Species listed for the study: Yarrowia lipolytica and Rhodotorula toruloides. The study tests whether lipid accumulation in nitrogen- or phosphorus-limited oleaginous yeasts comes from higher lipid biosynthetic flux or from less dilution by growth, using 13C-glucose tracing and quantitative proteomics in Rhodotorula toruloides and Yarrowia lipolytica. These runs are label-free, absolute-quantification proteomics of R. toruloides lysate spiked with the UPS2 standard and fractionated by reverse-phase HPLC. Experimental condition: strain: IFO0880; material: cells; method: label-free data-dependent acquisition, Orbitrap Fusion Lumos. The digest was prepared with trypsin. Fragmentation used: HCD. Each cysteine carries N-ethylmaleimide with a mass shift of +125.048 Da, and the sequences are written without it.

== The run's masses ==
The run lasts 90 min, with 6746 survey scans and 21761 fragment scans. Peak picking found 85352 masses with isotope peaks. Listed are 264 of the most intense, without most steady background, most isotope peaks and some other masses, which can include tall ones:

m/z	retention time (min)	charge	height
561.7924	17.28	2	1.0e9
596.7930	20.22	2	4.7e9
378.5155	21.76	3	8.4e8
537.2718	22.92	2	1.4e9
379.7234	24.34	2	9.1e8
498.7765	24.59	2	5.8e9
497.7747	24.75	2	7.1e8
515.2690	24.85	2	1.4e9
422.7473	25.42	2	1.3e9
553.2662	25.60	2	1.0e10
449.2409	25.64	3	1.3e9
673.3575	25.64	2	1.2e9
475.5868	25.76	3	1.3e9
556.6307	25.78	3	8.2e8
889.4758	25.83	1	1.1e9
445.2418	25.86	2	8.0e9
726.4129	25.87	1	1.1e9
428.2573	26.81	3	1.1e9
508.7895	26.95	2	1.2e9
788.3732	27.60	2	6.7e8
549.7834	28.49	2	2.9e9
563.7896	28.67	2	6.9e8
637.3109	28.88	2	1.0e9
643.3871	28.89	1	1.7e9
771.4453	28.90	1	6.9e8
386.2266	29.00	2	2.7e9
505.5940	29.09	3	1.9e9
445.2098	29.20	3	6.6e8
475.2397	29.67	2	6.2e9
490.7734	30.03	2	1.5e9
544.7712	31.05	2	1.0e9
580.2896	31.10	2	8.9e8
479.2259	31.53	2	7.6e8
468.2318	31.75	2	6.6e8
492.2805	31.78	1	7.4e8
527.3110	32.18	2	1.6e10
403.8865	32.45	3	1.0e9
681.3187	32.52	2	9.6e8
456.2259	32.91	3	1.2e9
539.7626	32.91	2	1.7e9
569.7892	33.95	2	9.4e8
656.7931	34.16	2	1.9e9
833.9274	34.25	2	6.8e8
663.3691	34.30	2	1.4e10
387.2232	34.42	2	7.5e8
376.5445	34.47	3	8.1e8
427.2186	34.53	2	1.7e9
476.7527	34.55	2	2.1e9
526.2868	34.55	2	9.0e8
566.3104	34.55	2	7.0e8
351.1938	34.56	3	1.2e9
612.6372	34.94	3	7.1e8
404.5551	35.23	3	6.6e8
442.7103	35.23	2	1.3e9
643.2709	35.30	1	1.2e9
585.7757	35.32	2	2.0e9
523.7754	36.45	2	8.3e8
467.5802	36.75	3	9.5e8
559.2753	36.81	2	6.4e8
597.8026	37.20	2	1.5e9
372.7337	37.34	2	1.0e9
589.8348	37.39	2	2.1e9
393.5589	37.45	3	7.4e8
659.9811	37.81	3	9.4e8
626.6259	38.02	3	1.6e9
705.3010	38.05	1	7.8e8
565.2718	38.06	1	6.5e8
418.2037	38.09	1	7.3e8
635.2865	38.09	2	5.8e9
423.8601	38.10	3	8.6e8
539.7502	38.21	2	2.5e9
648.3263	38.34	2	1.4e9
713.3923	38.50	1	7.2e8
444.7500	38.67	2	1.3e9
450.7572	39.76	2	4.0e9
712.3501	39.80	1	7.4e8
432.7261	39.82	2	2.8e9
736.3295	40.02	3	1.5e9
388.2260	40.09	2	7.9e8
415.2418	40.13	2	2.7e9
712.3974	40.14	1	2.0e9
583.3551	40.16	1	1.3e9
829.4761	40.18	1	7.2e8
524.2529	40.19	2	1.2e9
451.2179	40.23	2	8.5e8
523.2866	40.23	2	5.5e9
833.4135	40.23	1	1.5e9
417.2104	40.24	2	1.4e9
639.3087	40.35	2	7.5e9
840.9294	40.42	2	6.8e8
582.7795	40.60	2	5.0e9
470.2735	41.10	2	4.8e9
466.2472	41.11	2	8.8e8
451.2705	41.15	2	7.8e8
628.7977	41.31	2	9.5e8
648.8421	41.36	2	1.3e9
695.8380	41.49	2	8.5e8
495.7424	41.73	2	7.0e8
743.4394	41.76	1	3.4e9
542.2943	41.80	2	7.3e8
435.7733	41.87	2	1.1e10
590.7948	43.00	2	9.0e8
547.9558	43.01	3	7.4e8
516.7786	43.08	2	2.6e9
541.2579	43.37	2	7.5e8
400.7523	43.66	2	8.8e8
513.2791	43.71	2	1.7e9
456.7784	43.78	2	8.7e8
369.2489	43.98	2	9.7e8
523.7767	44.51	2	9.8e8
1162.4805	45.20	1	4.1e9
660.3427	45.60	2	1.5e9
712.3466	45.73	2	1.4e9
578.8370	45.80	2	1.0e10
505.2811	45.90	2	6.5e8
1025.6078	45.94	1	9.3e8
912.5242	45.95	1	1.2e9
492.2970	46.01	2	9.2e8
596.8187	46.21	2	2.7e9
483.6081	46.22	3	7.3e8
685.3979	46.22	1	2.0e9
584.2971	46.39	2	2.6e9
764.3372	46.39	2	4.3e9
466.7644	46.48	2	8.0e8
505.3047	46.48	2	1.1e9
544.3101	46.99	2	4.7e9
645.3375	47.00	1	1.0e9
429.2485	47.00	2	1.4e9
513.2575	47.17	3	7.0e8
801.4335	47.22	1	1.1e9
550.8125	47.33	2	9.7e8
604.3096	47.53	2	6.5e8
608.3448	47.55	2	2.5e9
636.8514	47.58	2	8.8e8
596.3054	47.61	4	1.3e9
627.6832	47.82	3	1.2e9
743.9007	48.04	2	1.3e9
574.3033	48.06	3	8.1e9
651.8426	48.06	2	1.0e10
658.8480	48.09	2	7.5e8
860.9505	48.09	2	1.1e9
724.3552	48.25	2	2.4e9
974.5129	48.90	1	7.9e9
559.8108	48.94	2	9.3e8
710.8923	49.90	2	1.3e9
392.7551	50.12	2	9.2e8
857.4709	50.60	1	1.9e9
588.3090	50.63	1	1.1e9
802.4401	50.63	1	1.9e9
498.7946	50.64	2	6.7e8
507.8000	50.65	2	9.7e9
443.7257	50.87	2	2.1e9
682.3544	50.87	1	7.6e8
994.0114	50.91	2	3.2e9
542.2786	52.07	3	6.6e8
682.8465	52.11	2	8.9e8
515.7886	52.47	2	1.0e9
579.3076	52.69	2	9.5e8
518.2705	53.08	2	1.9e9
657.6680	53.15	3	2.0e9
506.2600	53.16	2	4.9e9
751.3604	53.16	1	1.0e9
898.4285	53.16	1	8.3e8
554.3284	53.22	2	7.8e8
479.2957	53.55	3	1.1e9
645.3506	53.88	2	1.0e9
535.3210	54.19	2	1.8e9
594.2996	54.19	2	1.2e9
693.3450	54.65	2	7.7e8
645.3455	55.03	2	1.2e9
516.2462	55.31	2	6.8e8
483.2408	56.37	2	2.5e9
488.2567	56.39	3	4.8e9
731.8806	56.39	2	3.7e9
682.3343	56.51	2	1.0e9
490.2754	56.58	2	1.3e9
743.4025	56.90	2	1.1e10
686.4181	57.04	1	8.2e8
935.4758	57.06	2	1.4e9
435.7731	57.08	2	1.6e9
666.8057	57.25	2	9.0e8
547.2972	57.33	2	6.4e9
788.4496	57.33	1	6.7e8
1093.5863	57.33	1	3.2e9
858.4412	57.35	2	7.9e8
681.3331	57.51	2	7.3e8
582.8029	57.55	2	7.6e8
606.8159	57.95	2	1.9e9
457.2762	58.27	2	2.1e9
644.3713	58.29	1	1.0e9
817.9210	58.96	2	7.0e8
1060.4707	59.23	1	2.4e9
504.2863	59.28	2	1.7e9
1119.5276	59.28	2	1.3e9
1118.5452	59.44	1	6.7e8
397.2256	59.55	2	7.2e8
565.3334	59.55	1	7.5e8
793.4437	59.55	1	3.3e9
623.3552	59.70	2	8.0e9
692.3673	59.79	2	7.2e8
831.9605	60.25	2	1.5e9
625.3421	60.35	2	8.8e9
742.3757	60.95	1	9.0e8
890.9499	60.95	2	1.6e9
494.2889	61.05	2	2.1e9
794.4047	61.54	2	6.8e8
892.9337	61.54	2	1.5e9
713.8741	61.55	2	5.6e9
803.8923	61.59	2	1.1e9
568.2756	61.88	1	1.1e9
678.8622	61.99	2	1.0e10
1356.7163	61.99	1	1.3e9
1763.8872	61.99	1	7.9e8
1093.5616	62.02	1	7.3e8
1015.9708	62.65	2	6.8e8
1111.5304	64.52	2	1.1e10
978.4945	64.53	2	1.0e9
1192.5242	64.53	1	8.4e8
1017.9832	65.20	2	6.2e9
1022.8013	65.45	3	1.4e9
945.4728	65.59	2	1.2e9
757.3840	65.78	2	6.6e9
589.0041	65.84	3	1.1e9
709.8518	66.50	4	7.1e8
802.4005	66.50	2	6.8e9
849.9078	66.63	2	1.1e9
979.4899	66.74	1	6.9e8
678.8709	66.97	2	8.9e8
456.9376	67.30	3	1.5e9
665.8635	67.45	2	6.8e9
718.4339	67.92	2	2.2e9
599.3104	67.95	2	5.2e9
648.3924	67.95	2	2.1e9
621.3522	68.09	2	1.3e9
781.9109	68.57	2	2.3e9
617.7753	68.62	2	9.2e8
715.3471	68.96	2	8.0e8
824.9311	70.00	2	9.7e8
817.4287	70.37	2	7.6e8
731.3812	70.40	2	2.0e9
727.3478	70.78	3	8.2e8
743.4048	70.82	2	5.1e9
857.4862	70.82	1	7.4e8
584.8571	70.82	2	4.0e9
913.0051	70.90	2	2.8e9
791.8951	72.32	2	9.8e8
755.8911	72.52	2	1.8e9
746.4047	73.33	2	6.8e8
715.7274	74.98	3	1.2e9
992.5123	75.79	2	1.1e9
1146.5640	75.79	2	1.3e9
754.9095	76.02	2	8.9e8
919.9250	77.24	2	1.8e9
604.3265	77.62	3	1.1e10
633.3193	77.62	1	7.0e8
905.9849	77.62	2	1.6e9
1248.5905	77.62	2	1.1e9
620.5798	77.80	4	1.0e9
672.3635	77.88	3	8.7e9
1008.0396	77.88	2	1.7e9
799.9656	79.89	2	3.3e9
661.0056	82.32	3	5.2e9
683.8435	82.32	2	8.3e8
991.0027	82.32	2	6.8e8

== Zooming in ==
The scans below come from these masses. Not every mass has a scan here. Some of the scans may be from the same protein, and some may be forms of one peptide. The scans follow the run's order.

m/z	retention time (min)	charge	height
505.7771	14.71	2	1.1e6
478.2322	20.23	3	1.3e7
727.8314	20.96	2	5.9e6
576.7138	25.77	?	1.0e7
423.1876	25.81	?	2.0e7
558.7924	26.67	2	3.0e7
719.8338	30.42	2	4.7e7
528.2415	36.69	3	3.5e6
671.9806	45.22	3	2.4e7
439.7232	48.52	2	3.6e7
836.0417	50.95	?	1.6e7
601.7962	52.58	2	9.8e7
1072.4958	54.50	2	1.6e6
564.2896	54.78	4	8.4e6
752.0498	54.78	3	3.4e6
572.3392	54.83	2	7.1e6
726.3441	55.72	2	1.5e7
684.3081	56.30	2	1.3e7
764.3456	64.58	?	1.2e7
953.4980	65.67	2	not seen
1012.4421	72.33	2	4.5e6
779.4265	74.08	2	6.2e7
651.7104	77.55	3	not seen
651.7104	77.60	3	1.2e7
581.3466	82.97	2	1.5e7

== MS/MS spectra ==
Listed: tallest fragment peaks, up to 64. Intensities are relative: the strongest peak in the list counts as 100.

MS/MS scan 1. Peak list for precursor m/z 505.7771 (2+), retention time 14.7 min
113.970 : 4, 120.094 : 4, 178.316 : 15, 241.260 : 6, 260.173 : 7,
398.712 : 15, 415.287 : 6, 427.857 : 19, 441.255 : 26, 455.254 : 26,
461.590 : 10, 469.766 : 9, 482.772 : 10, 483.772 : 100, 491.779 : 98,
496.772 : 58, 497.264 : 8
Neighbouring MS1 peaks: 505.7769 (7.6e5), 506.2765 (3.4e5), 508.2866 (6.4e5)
Peptide: unknown

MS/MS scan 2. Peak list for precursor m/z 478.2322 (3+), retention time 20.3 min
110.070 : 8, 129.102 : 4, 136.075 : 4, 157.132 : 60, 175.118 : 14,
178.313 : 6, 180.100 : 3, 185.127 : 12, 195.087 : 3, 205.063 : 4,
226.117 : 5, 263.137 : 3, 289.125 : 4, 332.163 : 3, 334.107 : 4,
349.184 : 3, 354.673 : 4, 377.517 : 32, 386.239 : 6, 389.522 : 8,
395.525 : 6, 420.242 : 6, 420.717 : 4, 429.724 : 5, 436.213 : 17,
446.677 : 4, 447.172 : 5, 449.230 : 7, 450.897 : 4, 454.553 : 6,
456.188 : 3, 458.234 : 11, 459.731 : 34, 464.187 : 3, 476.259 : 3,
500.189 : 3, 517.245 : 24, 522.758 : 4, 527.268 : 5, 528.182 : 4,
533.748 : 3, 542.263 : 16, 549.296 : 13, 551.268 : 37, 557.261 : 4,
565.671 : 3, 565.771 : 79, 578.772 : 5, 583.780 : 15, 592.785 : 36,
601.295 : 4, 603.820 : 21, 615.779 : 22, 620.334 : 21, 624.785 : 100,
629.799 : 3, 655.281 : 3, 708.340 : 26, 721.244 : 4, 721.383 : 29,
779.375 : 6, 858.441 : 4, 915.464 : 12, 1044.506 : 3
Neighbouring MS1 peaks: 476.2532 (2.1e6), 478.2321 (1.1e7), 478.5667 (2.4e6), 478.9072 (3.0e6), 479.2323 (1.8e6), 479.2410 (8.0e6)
Peptide: AIM(ox)GEGHTALSSSR
Chance of being right: 99%
Protein: RHTO0S06e01860g1_1 (RHTO0S_06e01860g, A0A061B1D8)
Peak labels: 175.118 = y1, 349.184 = y3, 436.213 = y4, 549.296 = y5, 620.334 = y6, 721.383 = y7, 858.441 = y8, 429.724 = y8²⁺, 915.464 = y9, 458.234 = y9²⁺, 1044.506 = y10, 522.758 = y10²⁺, 551.268 = y11²⁺, 624.785 = y12²⁺, 454.553 = y13³⁺, 185.127 = b2, 332.163 = b3, 629.799 = b13²⁺, 420.717 = y8-H2O²⁺, 449.230 = y9-H2O²⁺, 542.263 = y11-H2O²⁺, 592.785 = y12-CH4SO²⁺, 615.779 = y12-H2O²⁺, 533.748 = b11-H2O²⁺, 157.132 = a2, 195.087 = GH internal, 205.063 = M(ox)G internal, 334.107 = M(ox)GE internal, 110.070 = immonium H

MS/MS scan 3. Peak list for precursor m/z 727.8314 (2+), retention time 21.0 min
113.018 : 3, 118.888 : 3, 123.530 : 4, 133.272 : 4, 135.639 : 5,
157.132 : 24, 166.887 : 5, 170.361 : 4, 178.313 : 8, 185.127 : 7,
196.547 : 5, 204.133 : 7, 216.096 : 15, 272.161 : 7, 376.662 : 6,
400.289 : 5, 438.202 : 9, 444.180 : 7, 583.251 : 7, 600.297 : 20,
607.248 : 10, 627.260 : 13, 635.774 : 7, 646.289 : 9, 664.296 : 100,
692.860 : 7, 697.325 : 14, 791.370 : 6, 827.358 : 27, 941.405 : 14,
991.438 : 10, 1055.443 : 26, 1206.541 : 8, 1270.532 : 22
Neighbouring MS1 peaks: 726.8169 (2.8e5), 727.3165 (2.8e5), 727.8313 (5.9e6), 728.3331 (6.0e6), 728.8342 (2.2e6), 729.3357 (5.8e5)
Peptide: AISQNNYPESM(ox)GK
Chance of being right: 99%
Protein: Sec14-like protein (Rt10032_c07g3282, A0A511KH67)
Peak labels: 204.133 = y2, 438.202 = y4, 664.296 = y6, 827.358 = y7, 941.405 = y8, 1055.443 = y9, 1270.532 = y11, 635.774 = y11²⁺, 185.127 = b2, 272.161 = b3, 791.370 = b7, 600.297 = y6-CH4SO, 646.289 = y6-H2O, 583.251 = y10-H2O²⁺, 1206.541 = y11-CH4SO, 627.260 = y11-NH3²⁺, 157.132 = a2, 216.096 = SQ internal, 444.180 = SQNN internal

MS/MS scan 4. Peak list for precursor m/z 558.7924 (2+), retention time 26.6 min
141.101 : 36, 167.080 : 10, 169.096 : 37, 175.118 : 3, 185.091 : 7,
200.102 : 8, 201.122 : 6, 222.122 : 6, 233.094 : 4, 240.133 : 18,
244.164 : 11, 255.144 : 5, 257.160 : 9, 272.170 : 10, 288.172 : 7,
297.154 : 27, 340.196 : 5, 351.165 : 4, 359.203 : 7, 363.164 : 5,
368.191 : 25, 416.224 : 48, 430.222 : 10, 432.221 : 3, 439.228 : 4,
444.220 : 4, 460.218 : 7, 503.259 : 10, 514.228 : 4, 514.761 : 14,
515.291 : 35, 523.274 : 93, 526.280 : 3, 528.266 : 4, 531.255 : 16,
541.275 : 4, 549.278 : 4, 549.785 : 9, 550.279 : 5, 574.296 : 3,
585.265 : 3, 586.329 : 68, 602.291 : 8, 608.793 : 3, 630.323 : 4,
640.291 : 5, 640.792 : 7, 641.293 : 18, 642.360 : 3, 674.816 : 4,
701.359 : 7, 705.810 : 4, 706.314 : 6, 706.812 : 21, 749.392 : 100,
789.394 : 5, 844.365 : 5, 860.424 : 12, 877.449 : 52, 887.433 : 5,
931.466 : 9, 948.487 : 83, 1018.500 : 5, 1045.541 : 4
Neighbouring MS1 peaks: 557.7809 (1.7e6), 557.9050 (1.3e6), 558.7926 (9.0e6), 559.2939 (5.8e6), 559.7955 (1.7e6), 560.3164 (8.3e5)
Peptide: APAQYAVGSPR
Chance of being right: 99%
Protein: Uncharacterized protein (FGENESH: predicted gene_2.486, A0A0K3CE51)
Peak labels: 175.118 = y1, 272.170 = y2, 359.203 = y3, 416.224 = y4, 515.291 = y5, 586.329 = y6, 749.392 = y7, 877.449 = y8, 439.228 = y8²⁺, 948.487 = y9, 1045.541 = y10, 523.274 = y10²⁺, 169.096 = b2, 240.133 = b3, 368.191 = b4, 531.255 = b5, 602.291 = b6, 701.359 = b7, 255.144 = y2-NH3, 860.424 = y8-NH3, 430.222 = y8-H2O²⁺, 931.466 = y9-NH3, 514.761 = y10-NH3²⁺, 222.122 = b3-H2O, 351.165 = b4-NH3, 514.228 = b5-NH3, 585.265 = b6-NH3, 141.101 = a2, 340.196 = a4, 503.259 = a5, 574.296 = a6, 549.785 = precursor-H2O²⁺, 550.279 = precursor-NH3²⁺, 167.080 = SP-H2O internal, 185.091 = SP internal, 200.102 = AQ internal, 297.154 = PAQ internal, 363.164 = AQY internal, 460.218 = PAQY internal, 630.323 = PAQYAV internal

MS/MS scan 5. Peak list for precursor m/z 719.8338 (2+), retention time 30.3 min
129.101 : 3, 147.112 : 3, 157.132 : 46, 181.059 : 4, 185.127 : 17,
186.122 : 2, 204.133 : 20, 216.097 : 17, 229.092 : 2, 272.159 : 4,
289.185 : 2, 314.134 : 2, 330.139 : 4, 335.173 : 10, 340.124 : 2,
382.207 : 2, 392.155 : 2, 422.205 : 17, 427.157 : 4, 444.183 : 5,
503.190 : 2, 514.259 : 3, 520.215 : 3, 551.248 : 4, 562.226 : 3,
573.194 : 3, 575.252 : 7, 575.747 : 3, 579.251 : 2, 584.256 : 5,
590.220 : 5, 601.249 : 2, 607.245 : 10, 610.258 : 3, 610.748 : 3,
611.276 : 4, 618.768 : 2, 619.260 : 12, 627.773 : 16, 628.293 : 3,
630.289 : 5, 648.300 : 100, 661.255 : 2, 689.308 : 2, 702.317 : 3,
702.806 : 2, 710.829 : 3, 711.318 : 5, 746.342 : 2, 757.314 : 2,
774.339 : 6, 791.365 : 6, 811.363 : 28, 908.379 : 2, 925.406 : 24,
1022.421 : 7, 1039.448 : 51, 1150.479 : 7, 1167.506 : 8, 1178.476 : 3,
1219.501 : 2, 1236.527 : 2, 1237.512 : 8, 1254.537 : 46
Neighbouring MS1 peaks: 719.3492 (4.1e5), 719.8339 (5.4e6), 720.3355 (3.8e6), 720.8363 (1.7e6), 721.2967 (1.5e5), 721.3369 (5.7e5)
Relative to scan 3, the neutral mass is about 16.00 Da lighter. The peaks in common include scan 3's b2, b3, b7 and y2. Moved by the same mass: that scan's y4 to 422.205, y6 to 648.300, y7 to 811.363, y8 to 925.406, y9 to 1039.448.
Peptide: AISQNNYPESMGK
Chance of being right: 99%
Protein: Sec14-like protein (Rt10032_c07g3282, A0A511KH67)
Peak labels: 147.112 = y1, 204.133 = y2, 335.173 = y3, 422.205 = y4, 551.248 = y5, 648.300 = y6, 811.363 = y7, 925.406 = y8, 1039.448 = y9, 1167.506 = y10, 584.256 = y10²⁺, 1254.537 = y11, 627.773 = y11²⁺, 185.127 = b2, 272.159 = b3, 514.259 = b5, 791.365 = b7, 129.101 = y1-H2O, 186.122 = y2-H2O, 630.289 = y6-H2O, 908.379 = y8-NH3, 1022.421 = y9-NH3, 1150.479 = y10-NH3, 575.252 = y10-H2O²⁺, 575.747 = y10-NH3²⁺, 1236.527 = y11-H2O, 1237.512 = y11-NH3, 618.768 = y11-H2O²⁺, 619.260 = y11-NH3²⁺, 382.207 = b4-H2O, 611.276 = b6-NH3, 774.339 = b7-NH3, 157.132 = a2, 710.829 = precursor-H2O²⁺, 711.318 = precursor-NH3²⁺, 216.097 = SQ internal, 229.092 = NN internal, 314.134 = PES internal, 330.139 = SQN internal, 392.155 = NNY internal, 444.183 = SQNN internal, 520.215 = QNNY internal

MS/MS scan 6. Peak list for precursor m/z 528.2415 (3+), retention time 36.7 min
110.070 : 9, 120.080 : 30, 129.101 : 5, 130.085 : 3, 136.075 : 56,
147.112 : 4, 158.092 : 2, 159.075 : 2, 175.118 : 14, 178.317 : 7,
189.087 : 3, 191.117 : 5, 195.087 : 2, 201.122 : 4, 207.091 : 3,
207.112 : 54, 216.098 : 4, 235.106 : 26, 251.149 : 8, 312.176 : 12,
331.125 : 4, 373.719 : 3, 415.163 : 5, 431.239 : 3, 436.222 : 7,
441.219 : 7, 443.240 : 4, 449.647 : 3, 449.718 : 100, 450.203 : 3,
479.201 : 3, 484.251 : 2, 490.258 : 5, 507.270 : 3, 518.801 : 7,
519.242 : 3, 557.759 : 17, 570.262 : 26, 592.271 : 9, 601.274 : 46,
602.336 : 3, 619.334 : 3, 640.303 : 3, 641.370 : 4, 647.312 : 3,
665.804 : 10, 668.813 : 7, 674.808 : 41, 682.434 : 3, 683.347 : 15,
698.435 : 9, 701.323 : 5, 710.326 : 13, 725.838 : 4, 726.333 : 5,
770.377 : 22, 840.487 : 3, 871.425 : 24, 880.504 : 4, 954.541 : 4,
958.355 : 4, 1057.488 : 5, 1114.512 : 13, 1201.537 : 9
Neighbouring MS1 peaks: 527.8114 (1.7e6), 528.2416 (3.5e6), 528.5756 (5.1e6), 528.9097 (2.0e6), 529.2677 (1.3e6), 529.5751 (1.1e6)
Peptide: YAFSGGQ(deam)TSIEEHR
Chance of being right: 98%
Protein: Tryptophan--tRNA ligase, cytoplasmic (RHTO0S_10e04874g, A0A061BDP6)
Peak labels: 175.118 = y1, 312.176 = y2, 441.219 = y3, 570.262 = y4, 683.347 = y5, 770.377 = y6, 871.425 = y7, 1057.488 = y9, 1114.512 = y10, 557.759 = y10²⁺, 1201.537 = y11, 601.274 = y11²⁺, 674.808 = y12²⁺, 710.326 = y13²⁺, 235.106 = b2, 158.092 = y1-NH3, 592.271 = y11-H2O²⁺, 665.804 = y12-H2O²⁺, 701.323 = y13-H2O²⁺, 207.112 = a2, 189.087 = TS internal, 201.122 = SI internal, 331.125 = SGGQ(deam) internal, 110.070 = immonium H, 120.080 = immonium F, 136.075 = immonium Y

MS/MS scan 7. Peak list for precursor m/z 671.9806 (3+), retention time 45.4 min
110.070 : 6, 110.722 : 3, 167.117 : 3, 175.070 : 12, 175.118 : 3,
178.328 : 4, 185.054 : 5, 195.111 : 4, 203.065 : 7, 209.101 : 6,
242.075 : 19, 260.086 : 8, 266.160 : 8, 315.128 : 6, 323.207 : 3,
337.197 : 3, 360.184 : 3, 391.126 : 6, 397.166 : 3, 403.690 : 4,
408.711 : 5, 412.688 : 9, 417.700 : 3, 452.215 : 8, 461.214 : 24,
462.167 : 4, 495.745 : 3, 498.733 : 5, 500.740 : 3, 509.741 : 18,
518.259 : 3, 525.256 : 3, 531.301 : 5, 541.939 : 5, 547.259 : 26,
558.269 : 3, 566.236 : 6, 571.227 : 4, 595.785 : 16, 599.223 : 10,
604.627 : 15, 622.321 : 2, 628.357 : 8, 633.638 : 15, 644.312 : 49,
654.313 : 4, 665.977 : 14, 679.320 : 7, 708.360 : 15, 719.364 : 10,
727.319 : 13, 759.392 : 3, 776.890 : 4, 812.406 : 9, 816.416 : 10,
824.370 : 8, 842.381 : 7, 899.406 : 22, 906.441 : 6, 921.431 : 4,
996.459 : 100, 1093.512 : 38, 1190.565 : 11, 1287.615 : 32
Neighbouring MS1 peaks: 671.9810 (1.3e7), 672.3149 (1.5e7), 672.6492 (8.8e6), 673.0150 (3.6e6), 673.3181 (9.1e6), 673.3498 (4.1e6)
Peptide: DSGMAHKPPPPGYICYR
Chance of being right: 99%
Protein: RHTO0S02e08944g1_1 (RHTO0S_02e08944g, A0A061AHC4)
Peak labels: 175.118 = y1, 566.236 = y3, 679.320 = y4, 842.381 = y5, 899.406 = y6, 996.459 = y7, 498.733 = y7²⁺, 1093.512 = y8, 547.259 = y8²⁺, 1190.565 = y9, 595.785 = y9²⁺, 1287.615 = y10, 644.312 = y10²⁺, 708.360 = y11²⁺, 776.890 = y12²⁺, 812.406 = y13²⁺, 906.441 = y15²⁺, 604.627 = y15³⁺, 633.638 = y16³⁺, 203.065 = b2, 260.086 = b3, 391.126 = b4, 462.167 = b5, 599.223 = b6, 727.319 = b7, 824.370 = b8, 412.688 = b8²⁺, 921.431 = b9, 461.214 = b9²⁺, 509.741 = b10²⁺, 558.269 = b11²⁺, 185.054 = b2-H2O, 242.075 = b3-H2O, 500.740 = b10-H2O²⁺, 175.070 = a2, 571.227 = a6, 665.977 = precursor-H2O³⁺, 167.117 = PP-CO internal, 195.111 = PP internal, 209.101 = AH internal, 266.160 = HK internal, 323.207 = KPP internal, 337.197 = AHK internal, 397.166 = GMAH internal, 110.070 = immonium H

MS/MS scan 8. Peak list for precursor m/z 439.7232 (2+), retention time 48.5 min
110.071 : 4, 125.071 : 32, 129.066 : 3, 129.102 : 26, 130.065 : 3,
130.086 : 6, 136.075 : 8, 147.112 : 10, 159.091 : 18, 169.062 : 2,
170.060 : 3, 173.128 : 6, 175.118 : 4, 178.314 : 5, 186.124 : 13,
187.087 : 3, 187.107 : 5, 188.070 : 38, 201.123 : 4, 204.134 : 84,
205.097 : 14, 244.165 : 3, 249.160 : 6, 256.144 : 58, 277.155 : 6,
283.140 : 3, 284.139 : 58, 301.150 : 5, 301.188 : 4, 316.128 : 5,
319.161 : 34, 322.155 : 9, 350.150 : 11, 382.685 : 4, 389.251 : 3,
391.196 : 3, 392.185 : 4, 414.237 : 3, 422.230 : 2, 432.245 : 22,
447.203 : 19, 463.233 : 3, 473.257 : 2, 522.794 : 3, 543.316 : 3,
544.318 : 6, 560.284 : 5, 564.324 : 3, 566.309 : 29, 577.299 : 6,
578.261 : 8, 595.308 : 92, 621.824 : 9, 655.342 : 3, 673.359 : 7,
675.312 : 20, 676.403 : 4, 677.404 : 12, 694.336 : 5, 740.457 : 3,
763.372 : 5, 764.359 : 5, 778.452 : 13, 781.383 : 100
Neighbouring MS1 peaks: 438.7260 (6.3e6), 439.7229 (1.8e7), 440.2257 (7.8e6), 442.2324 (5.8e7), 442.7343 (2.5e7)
Peptide: PWYLDGK
Chance of being right: 99%
Protein: U3 small nucleolar RNA-associated protein 25 (FGENESH: predicted gene_5.538, A0A0K3CEY5)
Peak labels: 147.112 = y1, 204.134 = y2, 319.161 = y3, 432.245 = y4, 595.308 = y5, 781.383 = y6, 391.196 = y6²⁺, 284.139 = b2, 447.203 = b3, 560.284 = b4, 675.312 = b5, 129.102 = y1-H2O, 130.086 = y1-NH3, 186.124 = y2-H2O, 187.107 = y2-NH3, 301.150 = y3-H2O, 414.237 = y4-H2O, 577.299 = y5-H2O, 763.372 = y6-H2O, 764.359 = y6-NH3, 382.685 = y6-NH3²⁺, 256.144 = a2, 249.160 = YL-CO internal, 277.155 = YL internal, 322.155 = WY-CO internal, 350.150 = WY internal, 463.233 = WYL internal, 578.261 = WYLD internal, 136.075 = immonium Y, 159.091 = immonium W

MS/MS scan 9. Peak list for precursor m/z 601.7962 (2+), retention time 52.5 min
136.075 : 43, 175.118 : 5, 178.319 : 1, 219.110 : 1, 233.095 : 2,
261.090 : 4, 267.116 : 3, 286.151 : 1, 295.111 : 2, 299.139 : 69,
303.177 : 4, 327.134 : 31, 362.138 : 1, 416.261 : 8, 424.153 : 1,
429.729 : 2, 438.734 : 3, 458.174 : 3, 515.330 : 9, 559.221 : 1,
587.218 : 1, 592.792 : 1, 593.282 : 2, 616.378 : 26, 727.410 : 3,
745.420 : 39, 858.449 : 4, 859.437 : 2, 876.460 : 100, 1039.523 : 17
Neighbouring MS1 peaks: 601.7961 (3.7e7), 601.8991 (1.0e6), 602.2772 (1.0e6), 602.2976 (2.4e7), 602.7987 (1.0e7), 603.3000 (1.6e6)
Peptide: YYMETVLQR
Chance of being right: 99%
Protein: RHTO0S08e00782g1_1 (RHTO0S_08e00782g, A0A061B1L3)
Peak labels: 175.118 = y1, 303.177 = y2, 416.261 = y3, 515.330 = y4, 616.378 = y5, 745.420 = y6, 876.460 = y7, 438.734 = y7²⁺, 1039.523 = y8, 327.134 = b2, 458.174 = b3, 587.218 = b4, 286.151 = y2-NH3, 727.410 = y6-H2O, 858.449 = y7-H2O, 859.437 = y7-NH3, 429.729 = y7-H2O²⁺, 299.139 = a2, 559.221 = a4, 592.792 = precursor-H2O²⁺, 593.282 = precursor-NH3²⁺, 233.095 = ME-CO internal, 261.090 = ME internal, 267.116 = YM-CO internal, 295.111 = YM internal, 362.138 = MET internal, 424.153 = YME internal, 136.075 = immonium Y

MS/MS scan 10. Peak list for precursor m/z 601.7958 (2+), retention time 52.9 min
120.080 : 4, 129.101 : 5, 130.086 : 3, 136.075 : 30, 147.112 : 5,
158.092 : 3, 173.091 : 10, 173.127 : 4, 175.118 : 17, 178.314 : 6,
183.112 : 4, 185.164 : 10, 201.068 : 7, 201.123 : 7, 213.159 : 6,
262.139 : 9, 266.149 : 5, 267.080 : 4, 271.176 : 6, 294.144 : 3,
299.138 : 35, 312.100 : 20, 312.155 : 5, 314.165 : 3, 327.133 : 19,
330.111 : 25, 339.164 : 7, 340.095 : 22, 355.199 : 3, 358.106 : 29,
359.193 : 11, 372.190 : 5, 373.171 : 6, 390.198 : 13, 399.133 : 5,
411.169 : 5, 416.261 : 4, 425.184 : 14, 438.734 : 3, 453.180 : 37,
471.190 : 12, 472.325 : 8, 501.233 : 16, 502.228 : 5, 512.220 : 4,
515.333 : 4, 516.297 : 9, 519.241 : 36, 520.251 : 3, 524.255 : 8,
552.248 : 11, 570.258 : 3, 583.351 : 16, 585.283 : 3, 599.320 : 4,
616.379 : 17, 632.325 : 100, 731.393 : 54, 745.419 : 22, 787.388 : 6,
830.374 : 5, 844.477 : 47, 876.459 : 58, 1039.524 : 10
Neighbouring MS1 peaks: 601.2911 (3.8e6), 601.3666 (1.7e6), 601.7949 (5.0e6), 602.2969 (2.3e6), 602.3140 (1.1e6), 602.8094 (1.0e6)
The same precursor as scan 9 and at about the same time. Recurring here: that scan's y1, y3, y4, y5, y6, y7, y7²⁺ and y8.
Peptide: YYMETVLQR
Chance of being right: 99%
Protein: RHTO0S08e00782g1_1 (RHTO0S_08e00782g, A0A061B1L3)
Peak labels: 175.118 = y1, 416.261 = y3, 515.333 = y4, 616.379 = y5, 745.419 = y6, 876.459 = y7, 438.734 = y7²⁺, 1039.524 = y8, 327.133 = b2, 158.092 = y1-NH3, 299.138 = a2, 136.075 = immonium Y
Apparently also in the isolation window: ECLVIEQDK (2+, m/z 601.29): 147.112 = y1, 262.139 = y2, 358.106 = b2, 390.198 = y3, 471.190 = b3, 519.241 = y4, 570.258 = b4, 632.325 = y5, 731.393 = y6, 844.477 = y7

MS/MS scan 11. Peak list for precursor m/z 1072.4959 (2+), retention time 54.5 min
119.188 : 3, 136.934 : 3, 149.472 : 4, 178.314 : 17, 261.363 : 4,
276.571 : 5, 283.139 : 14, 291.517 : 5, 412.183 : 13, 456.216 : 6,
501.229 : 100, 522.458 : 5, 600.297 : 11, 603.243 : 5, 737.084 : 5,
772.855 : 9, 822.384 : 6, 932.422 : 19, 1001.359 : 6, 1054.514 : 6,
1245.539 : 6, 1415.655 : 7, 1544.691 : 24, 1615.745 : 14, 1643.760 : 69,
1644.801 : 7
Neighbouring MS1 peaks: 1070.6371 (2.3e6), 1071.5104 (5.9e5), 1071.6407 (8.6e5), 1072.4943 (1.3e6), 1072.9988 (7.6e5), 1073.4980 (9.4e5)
Peptide: RPSDFSGNAPSEGLEVPGGAEA
Chance of being right: 90%
Protein: Uncharacterized protein (FGENESH: predicted gene_2.486, A0A0K3CE51)
Peak labels: 501.229 = y6, 600.297 = y7, 456.216 = b4, 932.422 = b9, 1245.539 = b12, 1415.655 = b14, 1544.691 = b15, 772.855 = b15²⁺, 1643.760 = b16, 822.384 = b16²⁺, 283.139 = NAP internal, 412.183 = PGGAE internal

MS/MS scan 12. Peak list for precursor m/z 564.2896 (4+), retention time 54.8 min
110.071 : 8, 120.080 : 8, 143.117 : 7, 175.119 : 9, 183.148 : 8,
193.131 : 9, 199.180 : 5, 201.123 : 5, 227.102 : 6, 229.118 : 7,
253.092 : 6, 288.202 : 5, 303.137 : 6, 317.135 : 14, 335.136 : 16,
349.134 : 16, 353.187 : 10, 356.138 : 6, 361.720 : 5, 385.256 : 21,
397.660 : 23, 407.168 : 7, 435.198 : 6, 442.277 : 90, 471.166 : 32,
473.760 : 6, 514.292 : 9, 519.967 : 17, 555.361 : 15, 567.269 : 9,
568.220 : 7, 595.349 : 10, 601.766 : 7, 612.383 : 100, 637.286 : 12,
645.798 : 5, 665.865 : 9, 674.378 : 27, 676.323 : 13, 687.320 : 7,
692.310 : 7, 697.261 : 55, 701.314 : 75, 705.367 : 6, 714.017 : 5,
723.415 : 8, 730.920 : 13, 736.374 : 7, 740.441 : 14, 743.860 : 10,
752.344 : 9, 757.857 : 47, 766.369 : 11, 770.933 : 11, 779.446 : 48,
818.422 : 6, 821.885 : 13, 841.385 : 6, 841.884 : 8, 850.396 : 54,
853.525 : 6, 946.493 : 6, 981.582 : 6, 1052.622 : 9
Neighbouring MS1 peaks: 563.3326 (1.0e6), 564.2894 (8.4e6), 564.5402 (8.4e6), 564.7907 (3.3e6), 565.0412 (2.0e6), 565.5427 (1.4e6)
Peptide: M(ox)AHDPEPLSAHAQLQGLGPLR
Chance of being right: 99%
Protein: RHTO0S08e00782g1_1 (RHTO0S_08e00782g, A0A061B1L3)
Peak labels: 175.119 = y1, 288.202 = y2, 385.256 = y3, 193.131 = y3²⁺, 442.277 = y4, 555.361 = y5, 612.383 = y6, 740.441 = y7, 853.525 = y8, 981.582 = y9, 1052.622 = y10, 595.349 = y11²⁺, 674.378 = y13²⁺, 730.920 = y14²⁺, 779.446 = y15²⁺, 519.967 = y15³⁺, 356.138 = b3, 471.166 = b4, 568.220 = b5, 697.261 = b6, 349.134 = b6²⁺, 397.660 = b7²⁺, 601.766 = b11²⁺, 637.286 = b12²⁺, 701.314 = b13²⁺, 757.857 = b14²⁺, 821.885 = b15²⁺, 850.396 = b16²⁺, 567.269 = b16³⁺, 723.415 = y7-NH3, 665.865 = y13-NH3²⁺, 770.933 = y15-NH3²⁺, 407.168 = b4-CH4SO, 692.310 = b13-H2O²⁺, 841.385 = b16-H2O²⁺, 841.884 = b16-NH3²⁺, 201.123 = LS internal, 227.102 = PE internal, 253.092 = HD internal, 110.071 = immonium H

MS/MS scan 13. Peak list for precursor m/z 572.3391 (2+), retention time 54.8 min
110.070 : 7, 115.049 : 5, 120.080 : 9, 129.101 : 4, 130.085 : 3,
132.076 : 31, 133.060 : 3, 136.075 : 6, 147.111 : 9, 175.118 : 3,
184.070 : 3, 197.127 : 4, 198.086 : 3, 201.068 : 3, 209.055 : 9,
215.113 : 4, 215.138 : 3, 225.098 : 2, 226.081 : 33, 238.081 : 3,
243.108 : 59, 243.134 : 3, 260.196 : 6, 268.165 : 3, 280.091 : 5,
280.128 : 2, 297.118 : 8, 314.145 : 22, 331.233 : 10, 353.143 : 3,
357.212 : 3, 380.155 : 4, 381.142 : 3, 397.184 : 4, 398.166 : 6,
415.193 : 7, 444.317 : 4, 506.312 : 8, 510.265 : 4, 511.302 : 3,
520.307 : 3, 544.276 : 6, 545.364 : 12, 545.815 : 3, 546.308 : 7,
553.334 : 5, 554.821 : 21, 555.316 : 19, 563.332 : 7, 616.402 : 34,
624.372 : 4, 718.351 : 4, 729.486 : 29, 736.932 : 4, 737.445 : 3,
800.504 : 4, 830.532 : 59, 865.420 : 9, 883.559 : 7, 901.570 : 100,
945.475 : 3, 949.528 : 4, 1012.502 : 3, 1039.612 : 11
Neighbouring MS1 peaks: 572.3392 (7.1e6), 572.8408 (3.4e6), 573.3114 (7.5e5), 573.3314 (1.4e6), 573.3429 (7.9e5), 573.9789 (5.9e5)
Peptide: NQATLATIALK
Chance of being right: 99%
Protein: Uncharacterized protein (FGENESH: predicted gene_2.486, A0A0K3CE51)
Peak labels: 147.111 = y1, 260.196 = y2, 331.233 = y3, 444.317 = y4, 545.364 = y5, 616.402 = y6, 729.486 = y7, 830.532 = y8, 901.570 = y9, 243.108 = b2, 314.145 = b3, 415.193 = b4, 129.101 = y1-H2O, 130.085 = y1-NH3, 883.559 = y9-H2O, 506.312 = y10-H2O²⁺, 225.098 = b2-H2O, 226.081 = b2-NH3, 297.118 = b3-NH3, 397.184 = b4-H2O, 398.166 = b4-NH3, 510.265 = b5-H2O, 215.113 = a2, 563.332 = precursor-H2O²⁺, 197.127 = TL-H2O internal, 215.138 = TL internal, 357.212 = ATLA internal

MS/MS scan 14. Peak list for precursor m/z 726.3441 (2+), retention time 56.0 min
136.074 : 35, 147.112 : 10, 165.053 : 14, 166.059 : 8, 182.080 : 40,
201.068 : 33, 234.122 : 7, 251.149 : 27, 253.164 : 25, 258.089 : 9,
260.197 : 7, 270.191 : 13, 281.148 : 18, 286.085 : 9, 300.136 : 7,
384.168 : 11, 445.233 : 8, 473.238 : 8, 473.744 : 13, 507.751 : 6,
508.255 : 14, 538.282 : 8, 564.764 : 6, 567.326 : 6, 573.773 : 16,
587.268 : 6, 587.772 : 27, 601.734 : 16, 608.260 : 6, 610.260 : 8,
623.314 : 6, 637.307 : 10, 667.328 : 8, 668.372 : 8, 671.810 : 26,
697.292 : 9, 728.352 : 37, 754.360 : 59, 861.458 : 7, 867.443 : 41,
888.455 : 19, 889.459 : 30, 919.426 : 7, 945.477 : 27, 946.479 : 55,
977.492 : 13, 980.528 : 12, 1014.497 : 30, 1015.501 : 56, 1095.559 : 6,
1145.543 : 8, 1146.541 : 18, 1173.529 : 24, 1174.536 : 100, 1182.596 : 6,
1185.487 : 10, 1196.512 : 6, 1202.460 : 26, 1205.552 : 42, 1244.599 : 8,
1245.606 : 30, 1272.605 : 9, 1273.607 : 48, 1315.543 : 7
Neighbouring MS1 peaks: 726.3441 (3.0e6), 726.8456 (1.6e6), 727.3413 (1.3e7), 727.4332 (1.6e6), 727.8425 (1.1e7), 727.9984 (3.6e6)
Peptide: no confident match

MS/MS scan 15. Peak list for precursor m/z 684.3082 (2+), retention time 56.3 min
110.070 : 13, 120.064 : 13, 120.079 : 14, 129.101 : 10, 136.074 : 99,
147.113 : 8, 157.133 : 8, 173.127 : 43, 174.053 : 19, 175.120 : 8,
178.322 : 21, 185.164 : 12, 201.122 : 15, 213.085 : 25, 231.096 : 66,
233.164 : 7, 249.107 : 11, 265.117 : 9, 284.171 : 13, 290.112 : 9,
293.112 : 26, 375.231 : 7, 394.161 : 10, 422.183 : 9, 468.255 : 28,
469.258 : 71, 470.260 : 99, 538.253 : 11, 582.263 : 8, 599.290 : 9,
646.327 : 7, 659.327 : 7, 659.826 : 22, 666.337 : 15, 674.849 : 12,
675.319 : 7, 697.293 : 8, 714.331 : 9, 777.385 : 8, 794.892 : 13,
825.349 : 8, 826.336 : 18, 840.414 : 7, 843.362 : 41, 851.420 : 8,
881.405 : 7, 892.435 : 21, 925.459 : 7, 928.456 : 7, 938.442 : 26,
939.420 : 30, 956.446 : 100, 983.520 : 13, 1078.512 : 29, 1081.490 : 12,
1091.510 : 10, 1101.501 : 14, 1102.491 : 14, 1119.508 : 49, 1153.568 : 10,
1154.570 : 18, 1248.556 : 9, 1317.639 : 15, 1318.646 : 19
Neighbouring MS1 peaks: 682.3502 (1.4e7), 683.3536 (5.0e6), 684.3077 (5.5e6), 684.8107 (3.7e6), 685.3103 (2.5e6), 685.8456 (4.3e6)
Peptide: QSFHVDELYET
Chance of being right: 99%
Protein: Sec14-like protein (Rt10032_c07g3282, A0A511KH67)
Peak labels: 120.064 = y1, 249.107 = y2, 599.290 = b5, 714.331 = b6, 843.362 = b7, 422.183 = b7²⁺, 956.446 = b8, 1119.508 = b9, 1248.556 = b10, 231.096 = y2-H2O, 394.161 = y3-H2O, 582.263 = b5-NH3, 697.293 = b6-NH3, 825.349 = b7-H2O, 826.336 = b7-NH3, 938.442 = b8-H2O, 939.420 = b8-NH3, 1101.501 = b9-H2O, 1102.491 = b9-NH3, 928.456 = a8, 1091.510 = a9, 265.117 = YE-CO internal, 293.112 = YE internal, 110.070 = immonium H, 120.079 = immonium F, 136.074 = immonium Y

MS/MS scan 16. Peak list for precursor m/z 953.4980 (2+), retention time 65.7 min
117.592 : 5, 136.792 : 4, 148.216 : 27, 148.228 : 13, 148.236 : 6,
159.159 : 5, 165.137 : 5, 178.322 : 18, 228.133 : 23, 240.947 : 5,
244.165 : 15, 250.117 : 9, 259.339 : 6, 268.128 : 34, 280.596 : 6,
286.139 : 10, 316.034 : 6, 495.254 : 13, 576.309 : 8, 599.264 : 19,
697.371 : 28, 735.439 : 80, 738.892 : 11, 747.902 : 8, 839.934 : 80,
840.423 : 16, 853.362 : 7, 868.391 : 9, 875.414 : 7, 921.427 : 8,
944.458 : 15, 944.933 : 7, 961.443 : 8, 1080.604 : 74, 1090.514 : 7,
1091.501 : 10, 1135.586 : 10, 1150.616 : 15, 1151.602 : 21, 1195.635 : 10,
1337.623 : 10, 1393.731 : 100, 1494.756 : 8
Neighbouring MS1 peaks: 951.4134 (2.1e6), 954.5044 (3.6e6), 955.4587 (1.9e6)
Peptide: INPSTPTDPTFPPPLSPK
Chance of being right: 90%
Protein: Uncharacterized protein (FGENESH: predicted gene_2.486, A0A0K3CE51)
Peak labels: 244.165 = y2, 735.439 = y7, 1080.604 = y10, 1195.635 = y11, 1393.731 = y13, 697.371 = y13²⁺, 839.934 = y16²⁺, 228.133 = b2, 738.892 = y14-H2O²⁺, 495.254 = b5-H2O, 268.128 = PST-H2O internal, 286.139 = PST internal, 599.264 = PSTPTD internal

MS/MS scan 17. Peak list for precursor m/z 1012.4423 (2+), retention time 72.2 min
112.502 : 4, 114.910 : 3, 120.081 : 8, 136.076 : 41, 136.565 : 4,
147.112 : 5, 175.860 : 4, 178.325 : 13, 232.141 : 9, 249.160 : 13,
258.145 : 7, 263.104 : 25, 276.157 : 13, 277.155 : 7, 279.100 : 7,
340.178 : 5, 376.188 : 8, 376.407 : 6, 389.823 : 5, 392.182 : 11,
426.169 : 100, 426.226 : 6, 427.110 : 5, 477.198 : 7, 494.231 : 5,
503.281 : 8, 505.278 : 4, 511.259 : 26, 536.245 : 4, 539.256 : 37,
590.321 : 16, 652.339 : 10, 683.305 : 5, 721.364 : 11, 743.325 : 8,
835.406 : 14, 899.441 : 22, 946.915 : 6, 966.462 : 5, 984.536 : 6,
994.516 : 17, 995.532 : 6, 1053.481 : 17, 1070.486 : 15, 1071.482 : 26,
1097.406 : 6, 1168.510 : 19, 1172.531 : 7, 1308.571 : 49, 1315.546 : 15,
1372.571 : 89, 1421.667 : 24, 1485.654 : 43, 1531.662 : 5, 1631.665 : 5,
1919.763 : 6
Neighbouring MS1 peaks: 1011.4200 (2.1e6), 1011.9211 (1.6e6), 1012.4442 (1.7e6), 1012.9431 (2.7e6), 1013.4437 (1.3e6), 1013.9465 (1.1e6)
Peptide: FDYIIGM(ox)DSMNMSNIEK
Chance of being right: 99%
Protein: RHTO0S02e12222g1_1 (RHTO0S_02e12222g, A0A061AI31)
Peak labels: 147.112 = y1, 276.157 = y2, 503.281 = y4, 590.321 = y5, 721.364 = y6, 835.406 = y7, 1053.481 = y9, 1168.510 = y10, 1315.546 = y11, 1372.571 = y12, 1485.654 = y13, 743.325 = y13²⁺, 263.104 = b2, 426.169 = b3, 539.256 = b4, 652.339 = b5, 258.145 = y2-H2O, 1308.571 = y12-CH4SO, 511.259 = a4, 249.160 = YI-CO internal, 277.155 = YI internal, 279.100 = DY internal, 120.081 = immonium F, 136.076 = immonium Y

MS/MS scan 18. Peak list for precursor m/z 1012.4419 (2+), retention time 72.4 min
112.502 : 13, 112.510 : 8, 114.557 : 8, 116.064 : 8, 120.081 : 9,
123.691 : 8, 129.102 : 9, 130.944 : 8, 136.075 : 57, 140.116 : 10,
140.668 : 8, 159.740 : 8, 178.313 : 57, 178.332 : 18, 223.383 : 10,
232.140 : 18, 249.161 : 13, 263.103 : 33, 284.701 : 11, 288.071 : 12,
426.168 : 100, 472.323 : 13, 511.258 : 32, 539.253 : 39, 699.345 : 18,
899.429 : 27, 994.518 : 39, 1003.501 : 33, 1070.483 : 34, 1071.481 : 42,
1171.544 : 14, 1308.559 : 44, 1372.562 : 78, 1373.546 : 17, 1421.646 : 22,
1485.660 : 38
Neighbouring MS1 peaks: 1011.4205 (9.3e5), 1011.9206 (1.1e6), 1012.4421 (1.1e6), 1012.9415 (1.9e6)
Peptide: FDYIIGMDSMNM(ox)SNIEK
Chance of being right: 30%
Competing matches: FDYIIGM(ox)DSMNMSNIEK [30%]; FDYIIGMDSM(ox)NMSNIEK [30%]
Protein: RHTO0S02e12222g1_1 (RHTO0S_02e12222g, A0A061AI31)
Peak labels (top candidate): 1372.562 = y12, 1485.660 = y13, 263.103 = b2, 426.168 = b3, 539.253 = b4, 129.102 = y1-H2O, 1308.559 = y12-CH4SO, 1421.646 = y13-CH4SO, 511.258 = a4, 120.081 = immonium F, 136.075 = immonium Y

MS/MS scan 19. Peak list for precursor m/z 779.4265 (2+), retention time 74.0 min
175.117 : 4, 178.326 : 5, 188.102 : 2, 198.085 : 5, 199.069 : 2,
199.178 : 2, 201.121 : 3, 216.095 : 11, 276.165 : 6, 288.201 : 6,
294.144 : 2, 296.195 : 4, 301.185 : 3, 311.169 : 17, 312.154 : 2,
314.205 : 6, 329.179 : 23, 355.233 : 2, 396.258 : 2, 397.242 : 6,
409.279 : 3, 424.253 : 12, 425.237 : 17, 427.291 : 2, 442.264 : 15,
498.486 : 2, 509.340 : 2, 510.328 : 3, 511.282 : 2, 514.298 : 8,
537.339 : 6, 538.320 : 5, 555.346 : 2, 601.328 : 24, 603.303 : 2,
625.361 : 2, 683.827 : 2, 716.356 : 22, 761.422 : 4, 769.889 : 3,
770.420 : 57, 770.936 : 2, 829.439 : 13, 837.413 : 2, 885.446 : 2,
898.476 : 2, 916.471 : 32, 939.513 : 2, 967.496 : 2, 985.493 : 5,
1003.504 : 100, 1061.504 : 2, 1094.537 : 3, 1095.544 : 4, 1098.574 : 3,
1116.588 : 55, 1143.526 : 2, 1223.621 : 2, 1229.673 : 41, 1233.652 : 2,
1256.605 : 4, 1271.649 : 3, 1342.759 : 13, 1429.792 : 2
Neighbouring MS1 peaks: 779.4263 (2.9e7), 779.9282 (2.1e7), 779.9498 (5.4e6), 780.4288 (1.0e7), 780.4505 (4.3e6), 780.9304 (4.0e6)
Peptide: QSILLSSLDSPELR
Chance of being right: 99%
Protein: U3 small nucleolar RNA-associated protein 25 (FGENESH: predicted gene_5.538, A0A0K3CEY5)
Peak labels: 175.117 = y1, 288.201 = y2, 514.298 = y4, 601.328 = y5, 716.356 = y6, 829.439 = y7, 916.471 = y8, 1003.504 = y9, 1116.588 = y10, 1229.673 = y11, 1342.759 = y12, 1429.792 = y13, 216.095 = b2, 329.179 = b3, 442.264 = b4, 555.346 = b5, 985.493 = y9-H2O, 1098.574 = y10-H2O, 198.085 = b2-H2O, 199.069 = b2-NH3, 311.169 = b3-H2O, 312.154 = b3-NH3, 424.253 = b4-H2O, 425.237 = b4-NH3, 537.339 = b5-H2O, 538.320 = b5-NH3, 625.361 = b6-NH3, 939.513 = b9-H2O, 188.102 = a2, 301.185 = a3, 770.420 = precursor-H2O²⁺, 201.121 = SI internal, 296.195 = SIL-H2O internal, 314.205 = SIL internal, 427.291 = SILL internal

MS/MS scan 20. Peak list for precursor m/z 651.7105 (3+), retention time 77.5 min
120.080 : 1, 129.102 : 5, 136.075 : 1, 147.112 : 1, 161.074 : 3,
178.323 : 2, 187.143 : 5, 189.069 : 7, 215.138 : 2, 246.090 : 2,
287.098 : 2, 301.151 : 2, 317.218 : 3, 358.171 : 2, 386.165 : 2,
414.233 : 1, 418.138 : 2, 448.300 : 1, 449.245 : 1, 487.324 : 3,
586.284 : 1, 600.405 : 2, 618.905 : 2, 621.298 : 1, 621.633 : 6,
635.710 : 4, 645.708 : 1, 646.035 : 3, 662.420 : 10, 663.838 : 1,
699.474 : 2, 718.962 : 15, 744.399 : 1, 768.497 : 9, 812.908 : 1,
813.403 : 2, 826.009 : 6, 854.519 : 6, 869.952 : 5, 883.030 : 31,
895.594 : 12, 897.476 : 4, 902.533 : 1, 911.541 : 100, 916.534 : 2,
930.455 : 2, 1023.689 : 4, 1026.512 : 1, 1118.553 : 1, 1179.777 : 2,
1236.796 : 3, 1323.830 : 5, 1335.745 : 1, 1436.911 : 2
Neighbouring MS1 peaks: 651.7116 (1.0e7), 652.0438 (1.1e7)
Peptide: MGGGDVLSGGVKPVVLGIGLK
Chance of being right: 99%
Protein: Proteasome assembly chaperone 3 (FGENESH: predicted gene_5.293, A0A0K3CEA4)
Peak labels: 147.112 = y1, 317.218 = y3, 487.324 = y5, 600.405 = y6, 699.474 = y7, 895.594 = y9, 448.300 = y9²⁺, 1023.689 = y10, 1179.777 = y12, 1236.796 = y13, 618.905 = y13²⁺, 1323.830 = y14, 662.420 = y14²⁺, 1436.911 = y15, 718.962 = y15²⁺, 768.497 = y16²⁺, 826.009 = y17²⁺, 854.519 = y18²⁺, 883.030 = y19²⁺, 911.541 = y20²⁺, 189.069 = b2, 246.090 = b3, 418.138 = b5, 129.102 = y1-H2O, 902.533 = y20-H2O²⁺, 161.074 = a2, 645.708 = precursor-H2O³⁺, 646.035 = precursor-NH3³⁺, 287.098 = GGGD internal, 301.151 = SGGV internal

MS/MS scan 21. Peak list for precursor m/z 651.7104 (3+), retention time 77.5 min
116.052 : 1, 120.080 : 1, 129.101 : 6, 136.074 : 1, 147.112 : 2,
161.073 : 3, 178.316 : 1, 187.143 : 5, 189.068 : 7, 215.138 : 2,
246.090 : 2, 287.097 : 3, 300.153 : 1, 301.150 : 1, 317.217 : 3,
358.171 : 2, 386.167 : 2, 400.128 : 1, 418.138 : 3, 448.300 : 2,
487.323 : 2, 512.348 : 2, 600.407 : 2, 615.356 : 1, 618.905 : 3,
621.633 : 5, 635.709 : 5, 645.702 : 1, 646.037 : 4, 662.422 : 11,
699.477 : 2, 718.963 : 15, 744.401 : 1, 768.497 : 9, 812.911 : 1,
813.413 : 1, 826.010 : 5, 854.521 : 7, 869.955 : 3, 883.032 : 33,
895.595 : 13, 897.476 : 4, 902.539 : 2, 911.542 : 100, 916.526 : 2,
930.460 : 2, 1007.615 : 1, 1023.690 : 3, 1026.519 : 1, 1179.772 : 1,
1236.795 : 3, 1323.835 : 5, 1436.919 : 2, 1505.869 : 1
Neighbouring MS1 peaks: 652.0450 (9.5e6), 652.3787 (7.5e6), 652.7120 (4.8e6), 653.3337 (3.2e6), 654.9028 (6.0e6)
The same precursor as scan 20 and at about the same time. Recurring here: scan 20's y14²⁺, y15, y15²⁺, y16²⁺, y17²⁺, y18²⁺, y19²⁺ and y20²⁺.
Peptide: MGGGDVLSGGVKPVVLGIGLK
Chance of being right: 99%
Protein: Proteasome assembly chaperone 3 (FGENESH: predicted gene_5.293, A0A0K3CEA4)
Peak labels: 147.112 = y1, 317.217 = y3, 487.323 = y5, 600.407 = y6, 699.477 = y7, 895.595 = y9, 448.300 = y9²⁺, 1023.690 = y10, 512.348 = y10²⁺, 1179.772 = y12, 1236.795 = y13, 618.905 = y13²⁺, 1323.835 = y14, 662.422 = y14²⁺, 1436.919 = y15, 718.963 = y15²⁺, 768.497 = y16²⁺, 826.010 = y17²⁺, 854.521 = y18²⁺, 883.032 = y19²⁺, 911.542 = y20²⁺, 189.068 = b2, 246.090 = b3, 418.138 = b5, 129.101 = y1-H2O, 902.539 = y20-H2O²⁺, 400.128 = b5-H2O, 161.073 = a2, 645.702 = precursor-H2O³⁺, 646.037 = precursor-NH3³⁺, 287.097 = GGGD internal, 301.150 = SGGV internal

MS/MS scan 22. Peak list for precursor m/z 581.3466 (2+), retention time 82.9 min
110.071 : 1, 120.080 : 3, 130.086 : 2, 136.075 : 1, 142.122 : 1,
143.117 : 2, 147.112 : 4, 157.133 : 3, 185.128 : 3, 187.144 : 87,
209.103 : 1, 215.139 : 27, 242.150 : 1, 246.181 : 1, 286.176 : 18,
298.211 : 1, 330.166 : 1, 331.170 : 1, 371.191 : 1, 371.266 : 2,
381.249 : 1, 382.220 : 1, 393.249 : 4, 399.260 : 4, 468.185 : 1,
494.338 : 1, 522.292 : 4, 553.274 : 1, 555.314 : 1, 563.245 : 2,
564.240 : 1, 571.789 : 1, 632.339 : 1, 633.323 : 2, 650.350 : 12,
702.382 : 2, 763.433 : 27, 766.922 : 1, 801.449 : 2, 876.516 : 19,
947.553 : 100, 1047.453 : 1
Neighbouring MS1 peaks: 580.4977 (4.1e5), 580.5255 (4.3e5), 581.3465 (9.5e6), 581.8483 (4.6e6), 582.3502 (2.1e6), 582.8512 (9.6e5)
Peptide: TIALLQEFVK
Chance of being right: 99%
Protein: Tryptophan--tRNA ligase, cytoplasmic (RHTO0S_10e04874g, A0A061BDP6)
Peak labels: 147.112 = y1, 246.181 = y2, 393.249 = y3, 522.292 = y4, 650.350 = y5, 763.433 = y6, 382.220 = y6²⁺, 876.516 = y7, 947.553 = y8, 215.139 = b2, 286.176 = b3, 399.260 = b4, 130.086 = y1-NH3, 632.339 = y5-H2O, 633.323 = y5-NH3, 381.249 = b4-H2O, 494.338 = b5-H2O, 187.144 = a2, 371.266 = a4, 157.133 = IA-CO internal, 185.128 = IA internal, 242.150 = LQ internal, 298.211 = IAL internal, 371.191 = LQE internal, 120.080 = immonium F

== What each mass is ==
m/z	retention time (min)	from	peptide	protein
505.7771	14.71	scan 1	unassigned	-
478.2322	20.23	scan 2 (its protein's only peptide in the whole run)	AIM(ox)GEGHTALSSSR	RHTO0S06e01860g1_1 (A0A061B1D8) (rests on one peptide)
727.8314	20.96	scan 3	AISQNNYPESM(ox)GK	Sec14-like protein (A0A511KH67)
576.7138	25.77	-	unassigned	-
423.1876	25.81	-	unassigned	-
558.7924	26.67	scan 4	APAQYAVGSPR	Uncharacterized protein (A0A0K3CE51)
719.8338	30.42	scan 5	AISQNNYPESMGK	Sec14-like protein (A0A511KH67)
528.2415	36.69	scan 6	YAFSGGQ(deam)TSIEEHR	Tryptophan--tRNA ligase, cytoplasmic (A0A061BDP6)
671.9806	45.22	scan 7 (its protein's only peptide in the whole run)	DSGMAHKPPPPGYICYR	RHTO0S02e08944g1_1 (A0A061AHC4) (rests on one peptide)
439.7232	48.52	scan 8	PWYLDGK	U3 small nucleolar RNA-associated protein 25 (A0A0K3CEY5)
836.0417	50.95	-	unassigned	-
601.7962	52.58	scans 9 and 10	YYMETVLQR	RHTO0S08e00782g1_1 (A0A061B1L3)
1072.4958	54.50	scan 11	RPSDFSGNAPSEGLEVPGGAEA	Uncharacterized protein (A0A0K3CE51)
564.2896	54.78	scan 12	M(ox)AHDPEPLSAHAQLQGLGPLR	RHTO0S08e00782g1_1 (A0A061B1L3)
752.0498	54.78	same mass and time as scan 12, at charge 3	M(ox)AHDPEPLSAHAQLQGLGPLR	RHTO0S08e00782g1_1 (A0A061B1L3)
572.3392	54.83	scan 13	NQATLATIALK	Uncharacterized protein (A0A0K3CE51)
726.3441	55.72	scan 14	unassigned	-
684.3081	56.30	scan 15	QSFHVDELYET	Sec14-like protein (A0A511KH67)
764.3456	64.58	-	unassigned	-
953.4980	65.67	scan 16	INPSTPTDPTFPPPLSPK	Uncharacterized protein (A0A0K3CE51)
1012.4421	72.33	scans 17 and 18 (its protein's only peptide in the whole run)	FDYIIGM(ox)DSMNMSNIEK	RHTO0S02e12222g1_1 (A0A061AI31) (rests on one peptide)
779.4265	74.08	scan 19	QSILLSSLDSPELR	U3 small nucleolar RNA-associated protein 25 (A0A0K3CEY5)
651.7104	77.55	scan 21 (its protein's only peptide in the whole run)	MGGGDVLSGGVKPVVLGIGLK	Proteasome assembly chaperone 3 (A0A0K3CEA4) (rests on one peptide)
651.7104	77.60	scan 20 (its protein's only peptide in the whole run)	MGGGDVLSGGVKPVVLGIGLK	Proteasome assembly chaperone 3 (A0A0K3CEA4) (rests on one peptide)
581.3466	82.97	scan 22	TIALLQEFVK	Tryptophan--tRNA ligase, cytoplasmic (A0A061BDP6)

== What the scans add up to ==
- Scans 3, 5 and 15: 2 peptides of Sec14-like protein (Rt10032_c07g3282, A0A511KH67). These scans cover residues 72-82 and 187-199 of its 318 residues.
- Scans 4, 11, 13 and 16: 4 peptides of Uncharacterized protein (FGENESH: predicted gene_2.486, A0A0K3CE51). These scans cover residues 326-343, 1090-1100, 1362-1372 and 1500-1521 of its 1763 residues.
- Scans 6 and 22: 2 peptides of Tryptophan--tRNA ligase, cytoplasmic (RHTO0S_10e04874g, A0A061BDP6). These scans cover residues 442-455 and 501-510 of its 564 residues.
- Scans 8 and 19: 2 peptides of U3 small nucleolar RNA-associated protein 25 (FGENESH: predicted gene_5.538, A0A0K3CEY5). These scans cover residues 440-446 and 452-465 of its 719 residues.
- Scans 9, 10 and 12: 2 peptides of RHTO0S08e00782g1_1 (RHTO0S_08e00782g, A0A061B1L3). These scans cover residues 212-232 and 361-369 of its 689 residues.